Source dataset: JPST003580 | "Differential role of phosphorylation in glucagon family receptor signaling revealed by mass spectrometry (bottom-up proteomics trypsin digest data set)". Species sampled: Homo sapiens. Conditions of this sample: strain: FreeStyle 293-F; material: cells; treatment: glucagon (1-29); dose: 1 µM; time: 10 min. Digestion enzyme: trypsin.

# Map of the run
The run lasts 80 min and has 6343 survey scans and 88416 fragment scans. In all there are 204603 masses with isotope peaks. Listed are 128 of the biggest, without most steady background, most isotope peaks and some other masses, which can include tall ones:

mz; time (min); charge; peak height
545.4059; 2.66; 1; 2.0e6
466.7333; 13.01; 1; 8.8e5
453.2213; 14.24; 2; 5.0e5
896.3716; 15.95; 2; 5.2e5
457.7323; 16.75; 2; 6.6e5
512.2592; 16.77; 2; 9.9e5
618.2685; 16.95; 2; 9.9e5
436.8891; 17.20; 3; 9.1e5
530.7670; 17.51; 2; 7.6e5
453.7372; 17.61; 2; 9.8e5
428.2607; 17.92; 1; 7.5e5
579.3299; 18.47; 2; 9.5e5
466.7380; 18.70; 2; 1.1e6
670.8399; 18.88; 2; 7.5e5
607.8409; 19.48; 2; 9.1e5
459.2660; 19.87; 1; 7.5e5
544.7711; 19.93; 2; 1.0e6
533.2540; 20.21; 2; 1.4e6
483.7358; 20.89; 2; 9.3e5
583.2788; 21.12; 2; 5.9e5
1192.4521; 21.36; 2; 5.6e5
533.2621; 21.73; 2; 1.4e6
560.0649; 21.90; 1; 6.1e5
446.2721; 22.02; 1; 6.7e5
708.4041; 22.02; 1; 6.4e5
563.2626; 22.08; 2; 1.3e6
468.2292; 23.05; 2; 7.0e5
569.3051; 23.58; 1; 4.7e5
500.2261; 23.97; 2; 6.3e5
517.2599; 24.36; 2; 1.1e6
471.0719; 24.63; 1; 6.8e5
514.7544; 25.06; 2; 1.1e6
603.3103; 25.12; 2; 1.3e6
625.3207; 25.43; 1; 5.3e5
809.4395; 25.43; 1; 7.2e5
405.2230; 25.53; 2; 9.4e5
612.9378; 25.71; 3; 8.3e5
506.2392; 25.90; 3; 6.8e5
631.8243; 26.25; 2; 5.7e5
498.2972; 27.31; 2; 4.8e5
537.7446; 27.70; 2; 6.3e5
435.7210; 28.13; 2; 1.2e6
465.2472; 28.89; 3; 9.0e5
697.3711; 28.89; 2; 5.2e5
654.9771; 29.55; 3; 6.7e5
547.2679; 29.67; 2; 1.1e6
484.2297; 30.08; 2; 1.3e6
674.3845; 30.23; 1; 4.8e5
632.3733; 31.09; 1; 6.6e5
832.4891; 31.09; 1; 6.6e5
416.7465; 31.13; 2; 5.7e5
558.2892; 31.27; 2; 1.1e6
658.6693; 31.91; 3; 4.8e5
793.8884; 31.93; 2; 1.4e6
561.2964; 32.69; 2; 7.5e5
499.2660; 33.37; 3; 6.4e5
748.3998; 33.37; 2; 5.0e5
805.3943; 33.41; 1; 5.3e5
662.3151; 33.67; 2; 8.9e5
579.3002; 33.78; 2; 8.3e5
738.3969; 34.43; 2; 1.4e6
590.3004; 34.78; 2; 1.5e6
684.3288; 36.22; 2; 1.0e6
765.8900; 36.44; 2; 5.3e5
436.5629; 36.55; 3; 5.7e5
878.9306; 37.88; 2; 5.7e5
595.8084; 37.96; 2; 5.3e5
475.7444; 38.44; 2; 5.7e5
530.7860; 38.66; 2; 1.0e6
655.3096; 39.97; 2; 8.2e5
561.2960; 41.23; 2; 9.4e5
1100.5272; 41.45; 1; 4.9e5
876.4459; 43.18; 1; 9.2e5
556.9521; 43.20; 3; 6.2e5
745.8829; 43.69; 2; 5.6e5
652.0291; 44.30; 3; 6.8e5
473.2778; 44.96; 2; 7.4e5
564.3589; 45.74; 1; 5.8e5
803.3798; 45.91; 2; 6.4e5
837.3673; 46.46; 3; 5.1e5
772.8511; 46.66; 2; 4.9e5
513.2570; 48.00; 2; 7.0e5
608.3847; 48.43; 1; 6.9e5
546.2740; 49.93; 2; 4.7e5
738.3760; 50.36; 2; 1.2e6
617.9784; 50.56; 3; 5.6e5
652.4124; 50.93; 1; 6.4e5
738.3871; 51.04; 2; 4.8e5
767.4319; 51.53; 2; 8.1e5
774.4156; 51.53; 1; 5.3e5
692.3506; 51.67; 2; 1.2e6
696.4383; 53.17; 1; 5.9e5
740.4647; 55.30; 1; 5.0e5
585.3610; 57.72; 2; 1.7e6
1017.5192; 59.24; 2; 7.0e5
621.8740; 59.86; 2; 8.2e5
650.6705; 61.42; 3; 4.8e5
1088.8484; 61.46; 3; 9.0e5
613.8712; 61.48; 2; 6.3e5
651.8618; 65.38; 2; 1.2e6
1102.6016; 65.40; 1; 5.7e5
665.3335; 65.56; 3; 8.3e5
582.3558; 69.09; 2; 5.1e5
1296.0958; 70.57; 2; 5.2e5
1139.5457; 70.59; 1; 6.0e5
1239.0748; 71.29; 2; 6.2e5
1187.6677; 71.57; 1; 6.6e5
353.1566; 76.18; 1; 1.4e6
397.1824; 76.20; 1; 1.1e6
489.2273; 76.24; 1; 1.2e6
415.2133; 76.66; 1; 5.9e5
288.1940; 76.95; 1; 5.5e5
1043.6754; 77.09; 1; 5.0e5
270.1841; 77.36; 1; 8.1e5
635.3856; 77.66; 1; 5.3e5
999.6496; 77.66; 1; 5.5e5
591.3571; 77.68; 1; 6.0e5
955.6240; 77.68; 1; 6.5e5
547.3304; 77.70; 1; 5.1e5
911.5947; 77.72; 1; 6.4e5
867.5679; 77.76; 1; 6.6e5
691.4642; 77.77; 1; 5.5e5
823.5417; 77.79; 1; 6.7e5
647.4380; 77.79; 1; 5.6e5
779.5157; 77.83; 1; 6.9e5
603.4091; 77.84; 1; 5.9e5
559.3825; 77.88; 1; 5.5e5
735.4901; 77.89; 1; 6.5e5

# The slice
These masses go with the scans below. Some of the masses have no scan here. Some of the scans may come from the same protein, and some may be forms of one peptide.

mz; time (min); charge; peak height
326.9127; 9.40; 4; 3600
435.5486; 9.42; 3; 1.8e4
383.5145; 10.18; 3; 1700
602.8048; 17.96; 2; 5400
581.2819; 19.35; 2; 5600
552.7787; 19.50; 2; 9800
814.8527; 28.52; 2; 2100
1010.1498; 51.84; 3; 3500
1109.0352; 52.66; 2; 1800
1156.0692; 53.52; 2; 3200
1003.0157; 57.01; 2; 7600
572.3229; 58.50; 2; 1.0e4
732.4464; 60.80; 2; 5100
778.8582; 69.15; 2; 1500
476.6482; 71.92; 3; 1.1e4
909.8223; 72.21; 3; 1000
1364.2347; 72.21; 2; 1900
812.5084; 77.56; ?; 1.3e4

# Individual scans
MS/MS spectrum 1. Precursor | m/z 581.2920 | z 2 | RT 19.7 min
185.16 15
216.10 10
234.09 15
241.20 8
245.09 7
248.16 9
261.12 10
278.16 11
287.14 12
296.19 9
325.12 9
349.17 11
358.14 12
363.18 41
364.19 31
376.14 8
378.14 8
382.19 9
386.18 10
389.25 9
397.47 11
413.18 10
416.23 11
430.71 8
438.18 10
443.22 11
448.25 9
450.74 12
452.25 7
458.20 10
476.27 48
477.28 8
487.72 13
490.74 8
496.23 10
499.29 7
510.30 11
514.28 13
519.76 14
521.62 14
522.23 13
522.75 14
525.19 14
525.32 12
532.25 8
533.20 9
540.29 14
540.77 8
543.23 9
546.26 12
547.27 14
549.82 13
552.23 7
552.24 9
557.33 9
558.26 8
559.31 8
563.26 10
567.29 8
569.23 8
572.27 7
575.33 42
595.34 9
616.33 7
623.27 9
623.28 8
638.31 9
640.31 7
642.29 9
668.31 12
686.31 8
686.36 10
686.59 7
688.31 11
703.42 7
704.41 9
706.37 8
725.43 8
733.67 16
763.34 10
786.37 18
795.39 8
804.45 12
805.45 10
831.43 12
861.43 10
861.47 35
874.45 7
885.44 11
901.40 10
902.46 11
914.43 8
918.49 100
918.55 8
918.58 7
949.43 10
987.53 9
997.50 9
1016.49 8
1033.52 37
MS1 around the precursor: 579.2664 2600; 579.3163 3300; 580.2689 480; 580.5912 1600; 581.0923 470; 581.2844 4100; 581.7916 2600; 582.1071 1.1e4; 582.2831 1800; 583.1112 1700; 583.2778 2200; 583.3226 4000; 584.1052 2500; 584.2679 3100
Potential peptides:
- (+57.02)-ADGGTQVIDTK (85%)
- anything else (15%)
Protein: Dihydrolipoyl dehydrogenase, mitochondrial (DLD, P09622)
Peak assignments: a_2 at 216.10 | y_2 at 248.16 | internal GTQ at 287.14 | b_4 at 358.14 | y_3 at 363.18 | y_9-H2O++ at 450.74 | y_4 at 476.27 | y_5-H2O at 557.33 | b_6-H2O at 569.23 | y_5 at 575.33 | b_7-H2O at 668.31 | b_7 at 686.31 | y_6-NH3 at 686.36 | y_7 at 804.45 | y_8 at 861.47 | b_9 at 914.43 | y_9 at 918.49 | y_10-NH3 at 1016.49 | y_10 at 1033.52

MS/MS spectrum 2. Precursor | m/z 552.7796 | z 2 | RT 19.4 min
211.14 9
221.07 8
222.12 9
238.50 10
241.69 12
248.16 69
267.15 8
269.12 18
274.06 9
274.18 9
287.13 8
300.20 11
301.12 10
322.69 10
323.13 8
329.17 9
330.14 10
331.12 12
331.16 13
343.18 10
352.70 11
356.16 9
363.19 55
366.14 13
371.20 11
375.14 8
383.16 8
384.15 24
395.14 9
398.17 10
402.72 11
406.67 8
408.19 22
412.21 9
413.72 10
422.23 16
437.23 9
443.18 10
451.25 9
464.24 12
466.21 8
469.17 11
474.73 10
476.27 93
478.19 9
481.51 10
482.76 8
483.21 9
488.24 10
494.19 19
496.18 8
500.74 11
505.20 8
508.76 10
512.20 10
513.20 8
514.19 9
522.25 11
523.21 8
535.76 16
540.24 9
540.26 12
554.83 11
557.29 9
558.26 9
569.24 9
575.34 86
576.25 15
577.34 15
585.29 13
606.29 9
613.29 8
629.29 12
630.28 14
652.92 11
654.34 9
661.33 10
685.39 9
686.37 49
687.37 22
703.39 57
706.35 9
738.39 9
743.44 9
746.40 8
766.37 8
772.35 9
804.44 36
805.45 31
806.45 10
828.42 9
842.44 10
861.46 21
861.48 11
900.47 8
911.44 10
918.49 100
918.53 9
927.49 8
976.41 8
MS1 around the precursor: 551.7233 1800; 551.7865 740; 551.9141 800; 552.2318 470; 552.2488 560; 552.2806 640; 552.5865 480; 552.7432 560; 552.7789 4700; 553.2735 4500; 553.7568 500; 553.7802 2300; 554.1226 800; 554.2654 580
Relative to scan 1, this peptide measures about 57.02 Da lighter. The peaks in common include that scan's y_2, y_3, y_4, y_5, y_7, y_8 and y_9. Moved by the same mass: that scan's b_4 to 301.12, b_7 to 629.29.
Potential peptides:
- ADGGTQVIDTK (99%)
Protein: Dihydrolipoyl dehydrogenase, mitochondrial (DLD, P09622)
Peak assignments: y_2 at 248.16 | internal GTQ-H2O at 269.12 | internal GTQ at 287.13 | b_4 at 301.12 | internal DGGT at 331.12 | y_3 at 363.19 | b_5-H2O at 384.15 | y_7++ at 402.72 | y_8-H2O++ at 422.23 | y_4 at 476.27 | y_10-NH3++ at 508.76 | b_6-H2O at 512.20 | b_6-NH3 at 513.20 | y_5 at 575.34 | b_7 at 629.29 | y_6-H2O at 685.39 | y_6-NH3 at 686.37 | y_6 at 703.39 | y_7 at 804.44 | y_8 at 861.48 | y_9-H2O at 900.47 | y_9 at 918.49

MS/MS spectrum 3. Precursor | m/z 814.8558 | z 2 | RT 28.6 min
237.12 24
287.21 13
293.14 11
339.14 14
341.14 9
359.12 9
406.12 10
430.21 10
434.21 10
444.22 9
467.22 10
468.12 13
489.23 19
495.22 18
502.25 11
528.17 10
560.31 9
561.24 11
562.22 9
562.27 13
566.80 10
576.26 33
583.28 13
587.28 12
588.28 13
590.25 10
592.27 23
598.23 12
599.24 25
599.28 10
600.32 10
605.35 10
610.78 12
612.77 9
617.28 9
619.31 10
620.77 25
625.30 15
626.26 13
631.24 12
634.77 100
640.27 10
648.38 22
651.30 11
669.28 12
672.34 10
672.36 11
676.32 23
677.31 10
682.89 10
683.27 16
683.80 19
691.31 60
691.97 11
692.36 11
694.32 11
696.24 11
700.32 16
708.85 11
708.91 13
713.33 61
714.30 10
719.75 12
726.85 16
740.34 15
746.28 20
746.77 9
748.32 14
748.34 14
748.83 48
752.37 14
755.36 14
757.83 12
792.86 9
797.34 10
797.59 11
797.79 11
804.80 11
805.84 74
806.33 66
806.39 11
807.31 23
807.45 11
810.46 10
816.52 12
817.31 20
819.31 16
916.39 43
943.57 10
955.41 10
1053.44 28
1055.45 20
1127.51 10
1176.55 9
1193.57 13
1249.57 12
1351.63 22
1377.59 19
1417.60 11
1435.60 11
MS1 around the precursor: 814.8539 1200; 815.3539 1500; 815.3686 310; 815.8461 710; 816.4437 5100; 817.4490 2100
Potential peptides:
- (+57.02)-HGSYEDAVHSGALND (40%)
- H(+57.02)GSYEDAVHSGALND (25%)
- anything else (35%)
Protein: T-complex protein 1 subunit alpha (TCP1, P17987), if the peptide is right
Peak assignments (best match): b_3 at 339.14 | y_5 at 489.23 | y_6 at 576.26 | b_11-H2O++ at 590.25 | b_11++ at 599.24 | b_5 at 631.24 | b_12++ at 634.77 | b_13++ at 691.31 | y_7 at 713.33 | b_6 at 746.28 | b_14++ at 748.34 | precursor-H2O++ at 805.84 | precursor-NH3++ at 806.33 | b_7 at 817.31 | b_8 at 916.39 | b_9 at 1053.44 | y_11 at 1127.51 | y_13 at 1377.59 | y_14-NH3 at 1417.60

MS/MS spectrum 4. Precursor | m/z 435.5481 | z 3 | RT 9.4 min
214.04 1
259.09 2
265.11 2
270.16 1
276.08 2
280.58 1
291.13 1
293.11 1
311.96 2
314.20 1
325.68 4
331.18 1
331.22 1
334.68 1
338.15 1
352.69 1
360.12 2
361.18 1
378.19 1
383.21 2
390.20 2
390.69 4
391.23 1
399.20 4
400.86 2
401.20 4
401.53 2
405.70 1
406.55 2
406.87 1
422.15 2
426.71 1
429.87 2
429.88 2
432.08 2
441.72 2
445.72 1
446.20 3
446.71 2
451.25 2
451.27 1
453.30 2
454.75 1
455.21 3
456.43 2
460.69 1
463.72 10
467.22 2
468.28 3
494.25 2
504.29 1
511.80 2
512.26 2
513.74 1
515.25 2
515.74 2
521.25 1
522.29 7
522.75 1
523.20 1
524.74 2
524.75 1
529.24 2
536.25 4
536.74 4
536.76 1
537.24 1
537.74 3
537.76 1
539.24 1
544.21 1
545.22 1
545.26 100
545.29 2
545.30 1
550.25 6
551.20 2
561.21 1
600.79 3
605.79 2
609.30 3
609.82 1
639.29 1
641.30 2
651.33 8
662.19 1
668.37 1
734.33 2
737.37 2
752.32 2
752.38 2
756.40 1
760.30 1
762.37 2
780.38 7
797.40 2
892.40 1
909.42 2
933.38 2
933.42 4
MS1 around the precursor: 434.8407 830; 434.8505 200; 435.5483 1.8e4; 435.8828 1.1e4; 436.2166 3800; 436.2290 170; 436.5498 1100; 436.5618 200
Potential peptides:
- SKYEEEAHRR (99%)
Protein: Keratin, type II cytoskeletal 78 (KRT78, Q8N1N4) (or a close relative), a common contaminant
Peak assignments: y_4++ at 270.16 | internal YE at 293.11 | y_2-NH3 at 314.20 | y_5-H2O++ at 325.68 | y_2 at 331.22 | y_5++ at 334.68 | y_6-H2O++ at 390.20 | y_6-NH3++ at 390.69 | y_6++ at 399.20 | internal YEE at 422.15 | precursor-NH3+++ at 429.88 | y_3-NH3 at 451.25 | y_7-NH3++ at 455.21 | y_7++ at 463.72 | y_3 at 468.28 | internal EAHR at 494.25 | y_4-NH3 at 522.29 | y_8-H2O++ at 536.25 | y_8-NH3++ at 536.74 | y_8++ at 545.26 | internal KYEE at 550.25 | internal YEEE at 551.20 | y_9-NH3++ at 600.79 | y_9++ at 609.30 | y_5-NH3 at 651.33 | y_6-NH3 at 780.38 | y_6 at 797.40 | y_7-NH3 at 909.42

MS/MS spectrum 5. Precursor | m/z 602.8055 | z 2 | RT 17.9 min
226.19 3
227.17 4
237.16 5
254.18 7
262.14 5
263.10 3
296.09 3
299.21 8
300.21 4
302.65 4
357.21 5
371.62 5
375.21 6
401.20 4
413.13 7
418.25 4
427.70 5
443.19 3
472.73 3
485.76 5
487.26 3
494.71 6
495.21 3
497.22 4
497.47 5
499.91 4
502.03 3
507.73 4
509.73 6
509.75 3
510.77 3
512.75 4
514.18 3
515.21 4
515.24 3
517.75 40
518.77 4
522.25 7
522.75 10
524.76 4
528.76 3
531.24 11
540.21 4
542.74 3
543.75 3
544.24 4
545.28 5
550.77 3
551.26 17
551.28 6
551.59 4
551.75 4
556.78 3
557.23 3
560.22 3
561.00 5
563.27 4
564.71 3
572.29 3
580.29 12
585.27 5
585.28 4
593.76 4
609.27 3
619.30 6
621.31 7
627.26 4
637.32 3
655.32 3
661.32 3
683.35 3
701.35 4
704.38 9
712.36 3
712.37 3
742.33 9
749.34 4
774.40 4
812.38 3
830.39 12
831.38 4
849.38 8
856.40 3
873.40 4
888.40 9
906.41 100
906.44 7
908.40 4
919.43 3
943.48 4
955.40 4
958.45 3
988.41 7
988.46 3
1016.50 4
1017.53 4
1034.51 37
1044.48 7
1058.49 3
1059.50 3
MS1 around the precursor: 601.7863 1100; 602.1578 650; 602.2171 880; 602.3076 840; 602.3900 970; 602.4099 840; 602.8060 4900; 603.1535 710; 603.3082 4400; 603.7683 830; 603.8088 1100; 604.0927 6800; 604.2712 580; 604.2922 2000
Potential peptides:
- (+57.02)-LKGTEDELDK (80%)
- anything else (20%)
Protein: Isoform 2 of Tropomyosin alpha-4 chain (TPM4, P67936-2) (or a close relative), if the peptide is right
Peak assignments: y_2 at 262.14 | b_2 at 299.21 | y_3-H2O at 357.21 | y_9++ at 517.75 | y_5 at 619.30 | b_6-H2O at 683.35 | b_6 at 701.35 | b_7-H2O at 812.38 | b_7 at 830.39 | y_7-H2O at 831.38 | y_7 at 849.38 | y_8-H2O at 888.40 | y_8 at 906.41 | b_8 at 943.48 | y_9-H2O at 1016.50 | y_9 at 1034.51 | b_9 at 1058.49

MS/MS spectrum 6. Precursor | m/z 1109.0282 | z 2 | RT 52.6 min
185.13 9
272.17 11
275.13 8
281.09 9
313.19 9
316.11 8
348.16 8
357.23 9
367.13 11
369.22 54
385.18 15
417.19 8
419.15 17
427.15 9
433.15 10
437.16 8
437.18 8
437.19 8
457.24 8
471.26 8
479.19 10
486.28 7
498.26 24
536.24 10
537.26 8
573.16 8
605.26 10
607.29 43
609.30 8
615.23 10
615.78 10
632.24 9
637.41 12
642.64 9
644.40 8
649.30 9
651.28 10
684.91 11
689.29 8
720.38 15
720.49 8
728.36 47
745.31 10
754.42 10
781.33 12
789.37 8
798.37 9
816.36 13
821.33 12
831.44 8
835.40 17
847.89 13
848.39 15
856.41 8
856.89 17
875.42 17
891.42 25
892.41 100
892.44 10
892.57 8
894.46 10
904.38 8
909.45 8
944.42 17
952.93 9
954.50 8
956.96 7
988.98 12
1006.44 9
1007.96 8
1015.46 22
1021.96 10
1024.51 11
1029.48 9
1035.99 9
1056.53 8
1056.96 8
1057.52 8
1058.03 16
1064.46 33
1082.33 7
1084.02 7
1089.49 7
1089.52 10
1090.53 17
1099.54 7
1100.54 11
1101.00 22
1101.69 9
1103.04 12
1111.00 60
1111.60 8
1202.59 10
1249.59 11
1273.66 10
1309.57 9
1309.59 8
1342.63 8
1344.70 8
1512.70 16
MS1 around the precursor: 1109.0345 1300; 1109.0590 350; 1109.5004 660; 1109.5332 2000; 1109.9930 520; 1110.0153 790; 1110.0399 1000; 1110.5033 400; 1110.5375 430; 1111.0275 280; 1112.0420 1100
Potential peptides:
- ALQSGQC(+57.02)AGAALDVFTEEPPR (99%)
Protein: D-3-phosphoglycerate dehydrogenase (PHGDH, O43175)
Peak assignments: b_2 at 185.13 | y_2 at 272.17 | y_3 at 369.22 | b_5 at 457.24 | y_4 at 498.26 | y_5-H2O at 609.30 | y_6 at 728.36 | b_8-H2O at 798.37 | b_8 at 816.36 | y_7 at 875.42 | b_10 at 944.42 | y_18++ at 952.93 | y_19-H2O++ at 1007.96 | b_11 at 1015.46 | y_9 at 1089.52 | y_10 at 1202.59 | y_11 at 1273.66 | b_14 at 1342.63 | y_12 at 1344.70

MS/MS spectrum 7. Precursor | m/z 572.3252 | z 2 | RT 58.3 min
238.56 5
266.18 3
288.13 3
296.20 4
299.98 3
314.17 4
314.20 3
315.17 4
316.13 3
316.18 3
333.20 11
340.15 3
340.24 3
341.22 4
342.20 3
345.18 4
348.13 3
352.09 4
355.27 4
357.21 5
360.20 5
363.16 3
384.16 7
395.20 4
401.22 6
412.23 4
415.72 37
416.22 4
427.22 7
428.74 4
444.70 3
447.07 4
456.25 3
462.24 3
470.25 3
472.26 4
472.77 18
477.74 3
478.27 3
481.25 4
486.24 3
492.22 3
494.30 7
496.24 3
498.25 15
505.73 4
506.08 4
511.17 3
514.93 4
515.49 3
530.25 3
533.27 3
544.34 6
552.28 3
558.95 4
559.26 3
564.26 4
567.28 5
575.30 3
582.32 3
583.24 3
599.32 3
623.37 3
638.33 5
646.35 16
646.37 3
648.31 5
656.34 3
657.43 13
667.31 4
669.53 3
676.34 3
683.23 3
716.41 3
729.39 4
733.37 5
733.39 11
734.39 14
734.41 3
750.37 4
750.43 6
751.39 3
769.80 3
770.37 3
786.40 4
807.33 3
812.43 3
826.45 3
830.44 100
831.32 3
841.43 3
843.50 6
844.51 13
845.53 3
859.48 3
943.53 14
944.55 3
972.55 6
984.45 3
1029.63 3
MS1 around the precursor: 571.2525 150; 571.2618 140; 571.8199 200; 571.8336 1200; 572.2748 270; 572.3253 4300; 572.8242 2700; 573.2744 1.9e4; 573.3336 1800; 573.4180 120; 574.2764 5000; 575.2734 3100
Potential peptides:
- SLLPSLEAWK (99%)
Protein: D-3-phosphoglycerate dehydrogenase (PHGDH, O43175)
Peak assignments: b_3-H2O at 296.20 | internal LEA at 314.17 | b_3 at 314.20 | y_5-NH3++ at 315.17 | y_2 at 333.20 | y_7++ at 415.72 | internal PSLE at 427.22 | y_8++ at 472.26 | internal PSLEA at 498.25 | y_4 at 533.27 | y_5 at 646.35 | y_6 at 733.39 | y_7-H2O at 812.43 | y_7 at 830.44 | y_8 at 943.53

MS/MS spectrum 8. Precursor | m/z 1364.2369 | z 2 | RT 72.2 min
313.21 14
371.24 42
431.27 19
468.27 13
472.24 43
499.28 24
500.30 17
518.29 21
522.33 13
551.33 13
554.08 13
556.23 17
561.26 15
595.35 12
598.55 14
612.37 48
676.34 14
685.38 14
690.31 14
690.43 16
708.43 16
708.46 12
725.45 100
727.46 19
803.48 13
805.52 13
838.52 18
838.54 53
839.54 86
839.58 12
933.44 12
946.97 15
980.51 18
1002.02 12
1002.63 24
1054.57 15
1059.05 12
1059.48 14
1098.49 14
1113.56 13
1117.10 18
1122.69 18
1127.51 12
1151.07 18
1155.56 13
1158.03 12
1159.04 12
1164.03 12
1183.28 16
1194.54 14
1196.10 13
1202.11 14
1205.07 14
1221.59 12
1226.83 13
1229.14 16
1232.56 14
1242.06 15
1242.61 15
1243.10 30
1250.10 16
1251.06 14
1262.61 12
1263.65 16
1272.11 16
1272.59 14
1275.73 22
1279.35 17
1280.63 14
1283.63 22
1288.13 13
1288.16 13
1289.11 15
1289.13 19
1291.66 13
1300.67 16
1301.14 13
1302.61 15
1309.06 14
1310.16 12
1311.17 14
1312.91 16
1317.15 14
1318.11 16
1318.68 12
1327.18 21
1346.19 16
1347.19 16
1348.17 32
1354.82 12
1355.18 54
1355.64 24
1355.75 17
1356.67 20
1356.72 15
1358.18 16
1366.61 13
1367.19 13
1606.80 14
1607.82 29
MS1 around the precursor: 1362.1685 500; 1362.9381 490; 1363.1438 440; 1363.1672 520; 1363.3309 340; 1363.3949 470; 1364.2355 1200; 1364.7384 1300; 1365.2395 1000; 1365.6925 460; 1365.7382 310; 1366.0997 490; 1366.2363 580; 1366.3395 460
Potential peptides:
- ALSNILLLPWPNLPENEQQWPVR (90%)
Protein: Exportin-6 (XPO6, Q96QU8)
Peak assignments: y_3 at 371.24 | b_5 at 499.28 | b_6-NH3 at 595.35 | b_6 at 612.37 | y_5 at 685.38 | b_7-NH3 at 708.43 | b_7 at 725.45 | b_8 at 838.54 | y_16++ at 1002.02 | y_21-NH3++ at 1263.65 | precursor-NH3++ at 1355.75 | y_13 at 1606.80

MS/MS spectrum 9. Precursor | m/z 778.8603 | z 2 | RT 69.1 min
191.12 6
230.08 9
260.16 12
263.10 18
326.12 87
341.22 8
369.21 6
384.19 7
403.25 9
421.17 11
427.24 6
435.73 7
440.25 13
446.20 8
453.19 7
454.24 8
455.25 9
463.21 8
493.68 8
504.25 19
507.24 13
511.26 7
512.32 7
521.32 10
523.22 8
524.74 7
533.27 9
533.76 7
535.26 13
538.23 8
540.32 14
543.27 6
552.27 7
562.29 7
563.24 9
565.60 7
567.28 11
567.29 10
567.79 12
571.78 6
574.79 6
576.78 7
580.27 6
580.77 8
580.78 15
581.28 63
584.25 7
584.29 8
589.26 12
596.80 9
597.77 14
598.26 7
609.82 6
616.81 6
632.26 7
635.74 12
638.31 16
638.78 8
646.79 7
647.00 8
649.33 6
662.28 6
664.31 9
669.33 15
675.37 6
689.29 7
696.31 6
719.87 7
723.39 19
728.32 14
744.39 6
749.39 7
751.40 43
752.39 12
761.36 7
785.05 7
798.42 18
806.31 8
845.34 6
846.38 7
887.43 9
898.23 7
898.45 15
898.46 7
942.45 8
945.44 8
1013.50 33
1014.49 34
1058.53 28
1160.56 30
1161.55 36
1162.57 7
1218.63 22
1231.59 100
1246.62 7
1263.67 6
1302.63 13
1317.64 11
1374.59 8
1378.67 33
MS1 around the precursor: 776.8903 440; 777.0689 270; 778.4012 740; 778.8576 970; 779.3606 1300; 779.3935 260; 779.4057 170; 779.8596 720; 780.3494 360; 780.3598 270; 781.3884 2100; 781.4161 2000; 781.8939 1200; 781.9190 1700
Potential peptides:
- ALC(+57.02)HVGLFDFAFC(+57.02) (99%)
Protein: Integrator complex assembly factor BRAT1 (BRAT1, Q6PJG6)
Peak assignments: y_2 at 326.12 | b_9++ at 507.24 | b_10-H2O++ at 571.78 | b_10++ at 580.78 | b_5 at 581.28 | y_10-H2O++ at 597.77 | b_6 at 638.31 | b_7 at 751.40 | y_6 at 806.31 | b_8 at 898.46 | b_9 at 1013.50 | b_10 at 1160.56 | b_11 at 1231.59 | b_12 at 1378.67

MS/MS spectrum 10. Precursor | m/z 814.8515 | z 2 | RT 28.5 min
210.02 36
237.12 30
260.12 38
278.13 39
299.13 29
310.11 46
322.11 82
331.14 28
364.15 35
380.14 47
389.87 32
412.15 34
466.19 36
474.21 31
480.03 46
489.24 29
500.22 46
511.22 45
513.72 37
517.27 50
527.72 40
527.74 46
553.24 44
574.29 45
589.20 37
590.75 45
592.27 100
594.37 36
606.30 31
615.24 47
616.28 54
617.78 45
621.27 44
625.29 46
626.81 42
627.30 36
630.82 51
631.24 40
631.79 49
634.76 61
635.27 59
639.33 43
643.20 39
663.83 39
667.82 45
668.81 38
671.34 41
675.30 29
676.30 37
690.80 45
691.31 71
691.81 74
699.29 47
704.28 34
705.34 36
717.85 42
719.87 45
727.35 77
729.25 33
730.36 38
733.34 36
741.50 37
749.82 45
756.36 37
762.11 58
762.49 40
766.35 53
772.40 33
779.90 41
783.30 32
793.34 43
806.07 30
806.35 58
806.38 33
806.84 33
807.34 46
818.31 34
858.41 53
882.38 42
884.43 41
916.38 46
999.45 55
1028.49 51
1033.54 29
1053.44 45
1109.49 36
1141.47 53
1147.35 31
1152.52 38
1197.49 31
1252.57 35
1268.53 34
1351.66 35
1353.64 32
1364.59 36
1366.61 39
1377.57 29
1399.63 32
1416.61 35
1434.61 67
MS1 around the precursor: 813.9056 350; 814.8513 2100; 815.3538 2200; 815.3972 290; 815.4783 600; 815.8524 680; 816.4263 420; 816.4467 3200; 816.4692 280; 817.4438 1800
Potential peptides:
- (+57.02)-HGSYEDAVHSGALND (30%)
- H(+57.02)GSYEDAVHSGALND (10%)
- anything else (60%)
Protein: T-complex protein 1 subunit alpha (TCP1, P17987), if the peptide is right
Peak assignments (best match): y_5 at 489.24 | b_5 at 631.24 | b_12++ at 634.76 | b_13++ at 691.31 | precursor-NH3++ at 806.35 | b_8 at 916.38 | b_9 at 1053.44 | y_11-H2O at 1109.49 | b_11 at 1197.49 | b_12 at 1268.53 | y_13 at 1377.57 | y_14-H2O at 1416.61 | y_14 at 1434.61

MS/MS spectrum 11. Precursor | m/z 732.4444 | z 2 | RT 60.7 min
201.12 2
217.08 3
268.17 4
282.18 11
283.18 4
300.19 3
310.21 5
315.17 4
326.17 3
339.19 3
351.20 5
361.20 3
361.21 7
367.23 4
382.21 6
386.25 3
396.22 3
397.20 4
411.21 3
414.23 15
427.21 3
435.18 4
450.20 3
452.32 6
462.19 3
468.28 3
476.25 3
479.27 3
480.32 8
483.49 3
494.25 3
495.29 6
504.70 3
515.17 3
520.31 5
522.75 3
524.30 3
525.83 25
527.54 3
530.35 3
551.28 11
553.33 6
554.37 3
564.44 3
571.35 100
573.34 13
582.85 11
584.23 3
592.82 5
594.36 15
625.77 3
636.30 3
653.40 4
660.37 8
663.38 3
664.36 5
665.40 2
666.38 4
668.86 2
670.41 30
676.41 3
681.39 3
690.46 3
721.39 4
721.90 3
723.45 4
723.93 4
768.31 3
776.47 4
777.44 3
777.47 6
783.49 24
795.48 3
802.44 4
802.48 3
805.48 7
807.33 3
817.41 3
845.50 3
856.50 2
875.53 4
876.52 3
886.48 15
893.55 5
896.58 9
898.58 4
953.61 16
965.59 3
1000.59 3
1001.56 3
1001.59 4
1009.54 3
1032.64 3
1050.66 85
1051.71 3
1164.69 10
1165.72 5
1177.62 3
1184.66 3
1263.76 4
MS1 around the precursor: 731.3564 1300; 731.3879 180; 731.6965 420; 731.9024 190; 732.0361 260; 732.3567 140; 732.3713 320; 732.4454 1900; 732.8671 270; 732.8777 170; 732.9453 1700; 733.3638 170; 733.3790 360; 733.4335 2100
Potential peptides:
- VTVNPGLLVPLDVK (99%)
Protein: Keratin, type II cytoskeletal 80 (KRT80, Q6KB66) (or a close relative), a common contaminant
Peak assignments: b_2 at 201.12 | internal PGL at 268.17 | b_3-H2O at 282.18 | b_3 at 300.19 | internal LVP at 310.21 | internal TVN at 315.17 | y_3 at 361.21 | internal NPGL at 382.21 | b_4-H2O at 396.22 | b_4-NH3 at 397.20 | b_4 at 414.23 | internal PGLLV at 480.32 | b_5-NH3 at 494.25 | y_10++ at 525.83 | b_6-NH3 at 551.28 | y_5-H2O at 553.33 | y_5 at 571.35 | y_11++ at 582.85 | a_7 at 653.40 | b_7-H2O at 663.38 | b_7-NH3 at 664.36 | y_6 at 670.41 | b_7 at 681.39 | precursor-H2O++ at 723.45 | precursor-NH3++ at 723.93 | b_8-H2O at 776.47 | b_8-NH3 at 777.44 | y_7 at 783.49 | b_9-H2O at 875.53 | b_9-NH3 at 876.52 | b_9 at 893.55 | y_8 at 896.58 | y_9 at 953.61 | y_10-H2O at 1032.64 | y_10 at 1050.66 | y_11 at 1164.69 | y_12 at 1263.76

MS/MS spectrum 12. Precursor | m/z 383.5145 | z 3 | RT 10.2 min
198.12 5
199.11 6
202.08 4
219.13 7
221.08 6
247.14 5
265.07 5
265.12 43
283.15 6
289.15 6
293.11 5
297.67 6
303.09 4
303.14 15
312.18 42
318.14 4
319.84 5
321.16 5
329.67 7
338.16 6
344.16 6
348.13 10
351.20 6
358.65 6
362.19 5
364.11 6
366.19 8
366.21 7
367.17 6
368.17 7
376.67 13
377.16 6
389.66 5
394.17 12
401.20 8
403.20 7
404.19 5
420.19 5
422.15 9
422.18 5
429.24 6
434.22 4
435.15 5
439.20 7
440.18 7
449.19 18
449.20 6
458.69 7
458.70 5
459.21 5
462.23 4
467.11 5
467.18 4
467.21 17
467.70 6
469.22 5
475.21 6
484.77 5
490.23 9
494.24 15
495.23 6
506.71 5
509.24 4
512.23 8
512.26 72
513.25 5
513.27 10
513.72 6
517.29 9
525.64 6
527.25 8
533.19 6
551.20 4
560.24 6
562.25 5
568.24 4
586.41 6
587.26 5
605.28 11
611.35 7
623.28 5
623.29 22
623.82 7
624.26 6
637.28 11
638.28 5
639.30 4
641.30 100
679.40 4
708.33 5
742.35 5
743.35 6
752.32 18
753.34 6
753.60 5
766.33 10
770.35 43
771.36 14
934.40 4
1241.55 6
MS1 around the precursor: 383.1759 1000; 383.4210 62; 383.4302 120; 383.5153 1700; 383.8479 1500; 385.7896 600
Against scan 4, the neutral mass is about 156.10 Da lighter. Shifted by that mass, divided by the ion's charge: that scan's y_3 to 312.18 (y_2 here), y_6 to 641.30 (y_5 here), y_8++ to 467.21 (y_7++ here).
Potential peptides:
- SKYEEEAHR (99%)
Protein: Keratin, type II cytoskeletal 78 (KRT78, Q8N1N4) (or a close relative), a common contaminant
Peak assignments: b_2-H2O at 198.12 | b_2-NH3 at 199.11 | y_2 at 312.18 | a_3 at 351.20 | y_3-NH3 at 366.19 | y_6-H2O++ at 376.67 | y_6-NH3++ at 377.16 | y_7-NH3++ at 458.69 | internal EEAH at 467.18 | y_7++ at 467.21 | b_4-H2O at 490.23 | y_4-H2O at 494.24 | y_4-NH3 at 495.23 | y_4 at 512.26 | internal YEEE at 551.20 | y_5-H2O at 623.29 | y_5-NH3 at 624.26 | b_5 at 637.28 | y_5 at 641.30 | y_6-H2O at 752.32 | b_6 at 766.33 | y_6 at 770.35

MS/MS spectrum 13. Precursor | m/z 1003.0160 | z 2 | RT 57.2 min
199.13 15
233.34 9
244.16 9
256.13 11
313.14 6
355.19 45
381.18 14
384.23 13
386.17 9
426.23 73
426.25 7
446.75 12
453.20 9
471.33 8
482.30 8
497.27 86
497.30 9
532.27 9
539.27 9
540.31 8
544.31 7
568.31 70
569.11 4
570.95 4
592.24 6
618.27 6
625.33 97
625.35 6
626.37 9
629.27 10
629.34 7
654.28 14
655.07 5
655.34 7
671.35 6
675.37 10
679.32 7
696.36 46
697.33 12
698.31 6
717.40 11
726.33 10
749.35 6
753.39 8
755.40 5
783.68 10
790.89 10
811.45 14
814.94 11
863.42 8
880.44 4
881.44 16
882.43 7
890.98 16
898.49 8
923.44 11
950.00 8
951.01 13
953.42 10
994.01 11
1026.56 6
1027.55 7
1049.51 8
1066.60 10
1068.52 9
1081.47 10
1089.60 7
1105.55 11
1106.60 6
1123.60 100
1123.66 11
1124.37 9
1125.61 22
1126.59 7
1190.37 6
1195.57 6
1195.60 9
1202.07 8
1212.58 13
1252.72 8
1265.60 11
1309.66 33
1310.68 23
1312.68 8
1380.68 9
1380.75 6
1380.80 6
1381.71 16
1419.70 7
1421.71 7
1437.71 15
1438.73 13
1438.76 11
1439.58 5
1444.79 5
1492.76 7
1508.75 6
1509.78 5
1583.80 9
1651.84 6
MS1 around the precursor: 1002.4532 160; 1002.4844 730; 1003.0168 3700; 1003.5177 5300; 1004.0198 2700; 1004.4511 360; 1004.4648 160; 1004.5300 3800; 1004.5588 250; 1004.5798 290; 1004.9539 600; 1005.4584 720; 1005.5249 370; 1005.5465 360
Potential peptides:
- (+42.01)-AAAVAAAGAGEPQSPDELLPK (99%)
Protein: Mitochondrial import receptor subunit TOM22 homolog (TOMM22, Q9NS69)
Peak assignments: y_2 at 244.16 | b_3 at 256.13 | b_4 at 355.19 | b_5 at 426.23 | b_6 at 497.27 | a_7 at 540.31 | b_7 at 568.31 | b_8 at 625.33 | y_12++ at 655.34 | b_9 at 696.36 | b_10 at 753.39 | y_7 at 811.45 | y_8-NH3 at 881.44 | b_11 at 882.43 | y_8 at 898.49 | precursor-H2O++ at 994.01 | y_9 at 1026.56 | y_10 at 1123.60 | y_12 at 1309.66 | y_13 at 1380.68 | y_14-H2O at 1419.70 | y_14 at 1437.71 | y_15 at 1508.75

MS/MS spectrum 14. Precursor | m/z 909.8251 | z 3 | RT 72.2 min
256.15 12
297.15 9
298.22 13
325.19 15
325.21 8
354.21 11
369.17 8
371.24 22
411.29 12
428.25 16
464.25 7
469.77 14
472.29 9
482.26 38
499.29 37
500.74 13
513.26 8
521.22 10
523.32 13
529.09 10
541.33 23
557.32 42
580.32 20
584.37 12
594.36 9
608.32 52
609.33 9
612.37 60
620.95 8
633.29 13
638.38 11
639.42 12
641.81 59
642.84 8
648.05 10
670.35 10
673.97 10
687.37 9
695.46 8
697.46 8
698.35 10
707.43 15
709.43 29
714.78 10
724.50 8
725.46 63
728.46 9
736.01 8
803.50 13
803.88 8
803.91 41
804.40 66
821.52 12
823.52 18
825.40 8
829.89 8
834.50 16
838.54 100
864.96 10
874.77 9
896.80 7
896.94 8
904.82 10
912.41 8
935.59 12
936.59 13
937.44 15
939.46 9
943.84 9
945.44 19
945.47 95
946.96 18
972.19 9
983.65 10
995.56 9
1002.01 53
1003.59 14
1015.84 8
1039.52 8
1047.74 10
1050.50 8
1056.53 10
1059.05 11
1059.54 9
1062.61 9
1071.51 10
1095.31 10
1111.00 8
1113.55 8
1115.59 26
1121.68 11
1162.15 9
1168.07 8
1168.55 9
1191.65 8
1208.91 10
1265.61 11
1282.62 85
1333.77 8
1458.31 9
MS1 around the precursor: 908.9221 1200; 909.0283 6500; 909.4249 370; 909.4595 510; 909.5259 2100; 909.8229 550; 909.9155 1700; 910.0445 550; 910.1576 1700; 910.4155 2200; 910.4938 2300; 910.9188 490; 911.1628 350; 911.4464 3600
The same neutral mass as scan 8, in a different charge state and at about the same time. Recurring here: scan 8's b_5, b_6, b_7, b_8, y_3 and y_16++.
Potential peptides:
- ALSNILLLPWPNLPENEQQWPVR (99%)
Protein: Exportin-6 (XPO6, Q96QU8)
Peak assignments: internal PNL at 325.19 | y_3-NH3 at 354.21 | y_3 at 371.24 | internal LSNI at 428.25 | b_5-NH3 at 482.26 | b_5 at 499.29 | y_4 at 557.32 | b_6-H2O at 594.36 | internal PWPNL at 608.32 | b_6 at 612.37 | y_10-NH3++ at 633.29 | y_10++ at 641.81 | a_7 at 697.46 | y_11++ at 698.35 | b_7-H2O at 707.43 | b_7 at 725.46 | y_13++ at 803.91 | b_8-NH3 at 821.52 | b_8 at 838.54 | y_14++ at 896.94 | b_9 at 935.59 | b_9 iso1 at 936.59 | y_15++ at 945.47 | y_16++ at 1002.01 | y_8 at 1056.53 | b_10 at 1121.68 | y_9-NH3 at 1168.55 | y_10-NH3 at 1265.61 | y_10 at 1282.62

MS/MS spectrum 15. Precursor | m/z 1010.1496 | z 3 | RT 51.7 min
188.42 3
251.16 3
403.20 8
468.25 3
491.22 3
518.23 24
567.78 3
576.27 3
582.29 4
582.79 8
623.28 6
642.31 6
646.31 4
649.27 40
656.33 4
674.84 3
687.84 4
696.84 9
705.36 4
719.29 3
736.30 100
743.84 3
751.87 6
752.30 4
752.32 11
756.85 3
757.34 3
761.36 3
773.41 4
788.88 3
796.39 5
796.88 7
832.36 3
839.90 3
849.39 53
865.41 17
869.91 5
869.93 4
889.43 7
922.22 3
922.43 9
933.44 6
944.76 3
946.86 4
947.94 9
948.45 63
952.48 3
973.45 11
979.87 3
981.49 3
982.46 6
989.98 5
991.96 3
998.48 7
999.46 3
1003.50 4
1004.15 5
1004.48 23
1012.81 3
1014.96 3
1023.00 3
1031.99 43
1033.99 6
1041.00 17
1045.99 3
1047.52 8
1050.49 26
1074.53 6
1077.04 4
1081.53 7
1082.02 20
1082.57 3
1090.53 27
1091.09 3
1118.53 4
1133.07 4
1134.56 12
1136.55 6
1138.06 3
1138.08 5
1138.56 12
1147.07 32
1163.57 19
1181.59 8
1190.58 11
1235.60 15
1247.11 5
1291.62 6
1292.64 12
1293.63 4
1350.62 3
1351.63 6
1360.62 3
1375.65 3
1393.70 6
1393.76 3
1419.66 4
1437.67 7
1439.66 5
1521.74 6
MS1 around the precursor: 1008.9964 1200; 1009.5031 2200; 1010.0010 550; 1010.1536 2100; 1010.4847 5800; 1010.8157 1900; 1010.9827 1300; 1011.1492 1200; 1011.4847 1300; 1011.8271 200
Potential peptides:
- HLNEEELGQLQTQASDTSVVLSMDNNR (99%)
Protein: Keratin, type II cytoskeletal 78 (KRT78, Q8N1N4) (or a close relative), a common contaminant
Peak assignments: y_3 at 403.20 | y_4 at 518.23 | y_10++ at 567.78 | b_10++ at 582.29 | b_5 at 623.28 | b_11++ at 646.31 | y_5 at 649.27 | b_12-H2O++ at 687.84 | b_12++ at 696.84 | y_6 at 736.30 | b_13-H2O++ at 751.87 | b_6 at 752.32 | b_14++ at 796.39 | b_14++ iso1 at 796.88 | y_7-NH3 at 832.36 | b_15++ at 839.90 | y_7 at 849.39 | b_7 at 865.41 | b_8 at 922.43 | y_17++ at 933.44 | b_17++ at 947.94 | y_8 at 948.45 | b_18-H2O++ at 982.46 | y_18++ at 989.98 | precursor-H2O+++ at 1004.15 | precursor-NH3+++ at 1004.48 | b_19-H2O++ at 1031.99 | b_19++ at 1041.00 | y_9 at 1047.52 | b_9 at 1050.49 | b_20-H2O++ at 1081.53 | b_20-NH3++ at 1082.02 | b_20++ at 1090.53 | y_10 at 1134.56 | b_21-H2O++ at 1138.06 | b_21-NH3++ at 1138.56 | b_21++ at 1147.07 | b_10 at 1163.57 | b_22-H2O++ at 1181.59 | b_22++ at 1190.58 | y_11 at 1235.60 | b_23-H2O++ at 1247.11 | b_11 at 1291.62 | y_12 at 1350.62 | b_12-NH3 at 1375.65 | y_13-H2O at 1419.66 | y_13 at 1437.67

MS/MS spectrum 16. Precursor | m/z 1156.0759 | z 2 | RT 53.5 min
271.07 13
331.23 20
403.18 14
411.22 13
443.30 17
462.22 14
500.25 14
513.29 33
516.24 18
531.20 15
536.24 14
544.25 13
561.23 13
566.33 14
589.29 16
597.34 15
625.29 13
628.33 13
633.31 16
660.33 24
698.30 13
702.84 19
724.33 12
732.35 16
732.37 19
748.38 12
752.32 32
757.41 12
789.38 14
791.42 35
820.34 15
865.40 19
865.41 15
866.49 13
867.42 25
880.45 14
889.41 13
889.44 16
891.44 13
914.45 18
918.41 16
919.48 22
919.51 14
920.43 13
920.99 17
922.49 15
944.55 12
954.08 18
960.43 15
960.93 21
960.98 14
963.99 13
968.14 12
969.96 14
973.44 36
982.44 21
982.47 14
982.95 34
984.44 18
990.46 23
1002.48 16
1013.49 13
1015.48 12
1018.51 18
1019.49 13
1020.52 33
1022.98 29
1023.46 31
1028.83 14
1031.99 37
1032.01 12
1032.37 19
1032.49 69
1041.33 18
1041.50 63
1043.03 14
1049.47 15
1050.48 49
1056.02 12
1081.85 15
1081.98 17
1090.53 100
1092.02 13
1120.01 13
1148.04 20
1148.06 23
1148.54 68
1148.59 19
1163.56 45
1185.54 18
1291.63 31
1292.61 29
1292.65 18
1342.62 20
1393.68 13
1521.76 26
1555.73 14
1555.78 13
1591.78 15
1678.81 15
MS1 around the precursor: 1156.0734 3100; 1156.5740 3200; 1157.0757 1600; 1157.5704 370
Relative to scan 15, this peptide measures about 717.29 Da lighter. Shared peaks include that scan's b_6, b_7, b_9, b_10, b_11 and b_20++.
Potential peptides:
- HLNEEELGQLQTQASDTSVVL (99%)
Protein: Keratin, type II cytoskeletal 78 (KRT78, Q8N1N4) (or a close relative), a common contaminant
Peak assignments: a_6 at 724.33 | b_6 at 752.32 | y_8 at 791.42 | b_7 at 865.41 | y_9 at 919.48 | b_18-H2O++ at 982.47 | b_18-NH3++ at 982.95 | y_10 at 1020.52 | b_19-H2O++ at 1031.99 | b_9-H2O at 1032.49 | b_9 at 1050.48 | b_20++ at 1090.53 | y_11 at 1148.59 | b_10 at 1163.56 | b_11 at 1291.63 | b_14 at 1591.78 | b_15 at 1678.81

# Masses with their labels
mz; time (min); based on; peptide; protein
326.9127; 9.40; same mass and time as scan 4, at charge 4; SKYEEEAHRR; KRT78 (or a close relative), a contaminant
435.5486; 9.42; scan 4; SKYEEEAHRR; KRT78 (or a close relative), a contaminant
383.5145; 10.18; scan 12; SKYEEEAHR; KRT78 (or a close relative), a contaminant
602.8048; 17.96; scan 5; (+57.02)-LKGTEDELDK (uncertain); TPM4 (or a close relative), if the peptide is right
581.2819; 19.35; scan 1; (+57.02)-ADGGTQVIDTK; DLD
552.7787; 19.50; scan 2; ADGGTQVIDTK; DLD
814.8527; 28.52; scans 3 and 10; (+57.02)-HGSYEDAVHSGALND (only a guess); TCP1, if the peptide is right
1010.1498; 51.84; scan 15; HLNEEELGQLQTQASDTSVVLSMDNNR; KRT78 (or a close relative), a contaminant
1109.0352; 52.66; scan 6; ALQSGQC(+57.02)AGAALDVFTEEPPR; PHGDH
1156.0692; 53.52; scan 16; HLNEEELGQLQTQASDTSVVL; KRT78 (or a close relative), a contaminant
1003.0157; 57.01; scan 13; (+42.01)-AAAVAAAGAGEPQSPDELLPK; TOMM22
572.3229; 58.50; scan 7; SLLPSLEAWK; PHGDH
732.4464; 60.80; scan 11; VTVNPGLLVPLDVK; KRT80 (or a close relative), a contaminant
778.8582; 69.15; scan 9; ALC(+57.02)HVGLFDFAFC(+57.02); BRAT1
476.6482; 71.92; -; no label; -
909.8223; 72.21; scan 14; ALSNILLLPWPNLPENEQQWPVR; XPO6
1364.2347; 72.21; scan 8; ALSNILLLPWPNLPENEQQWPVR; XPO6
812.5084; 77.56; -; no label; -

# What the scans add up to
- Scans 4, 12, 15 and 16: 4 peptides of Keratin, type II cytoskeletal 78 (KRT78, Q8N1N4), a common contaminant. These scans cover residues 199-208 and 248-274 of its 520 residues.
- Scans 6 and 7: 2 peptides of D-3-phosphoglycerate dehydrogenase (PHGDH, O43175). These scans cover residues 248-268 and 513-522 of its 533 residues.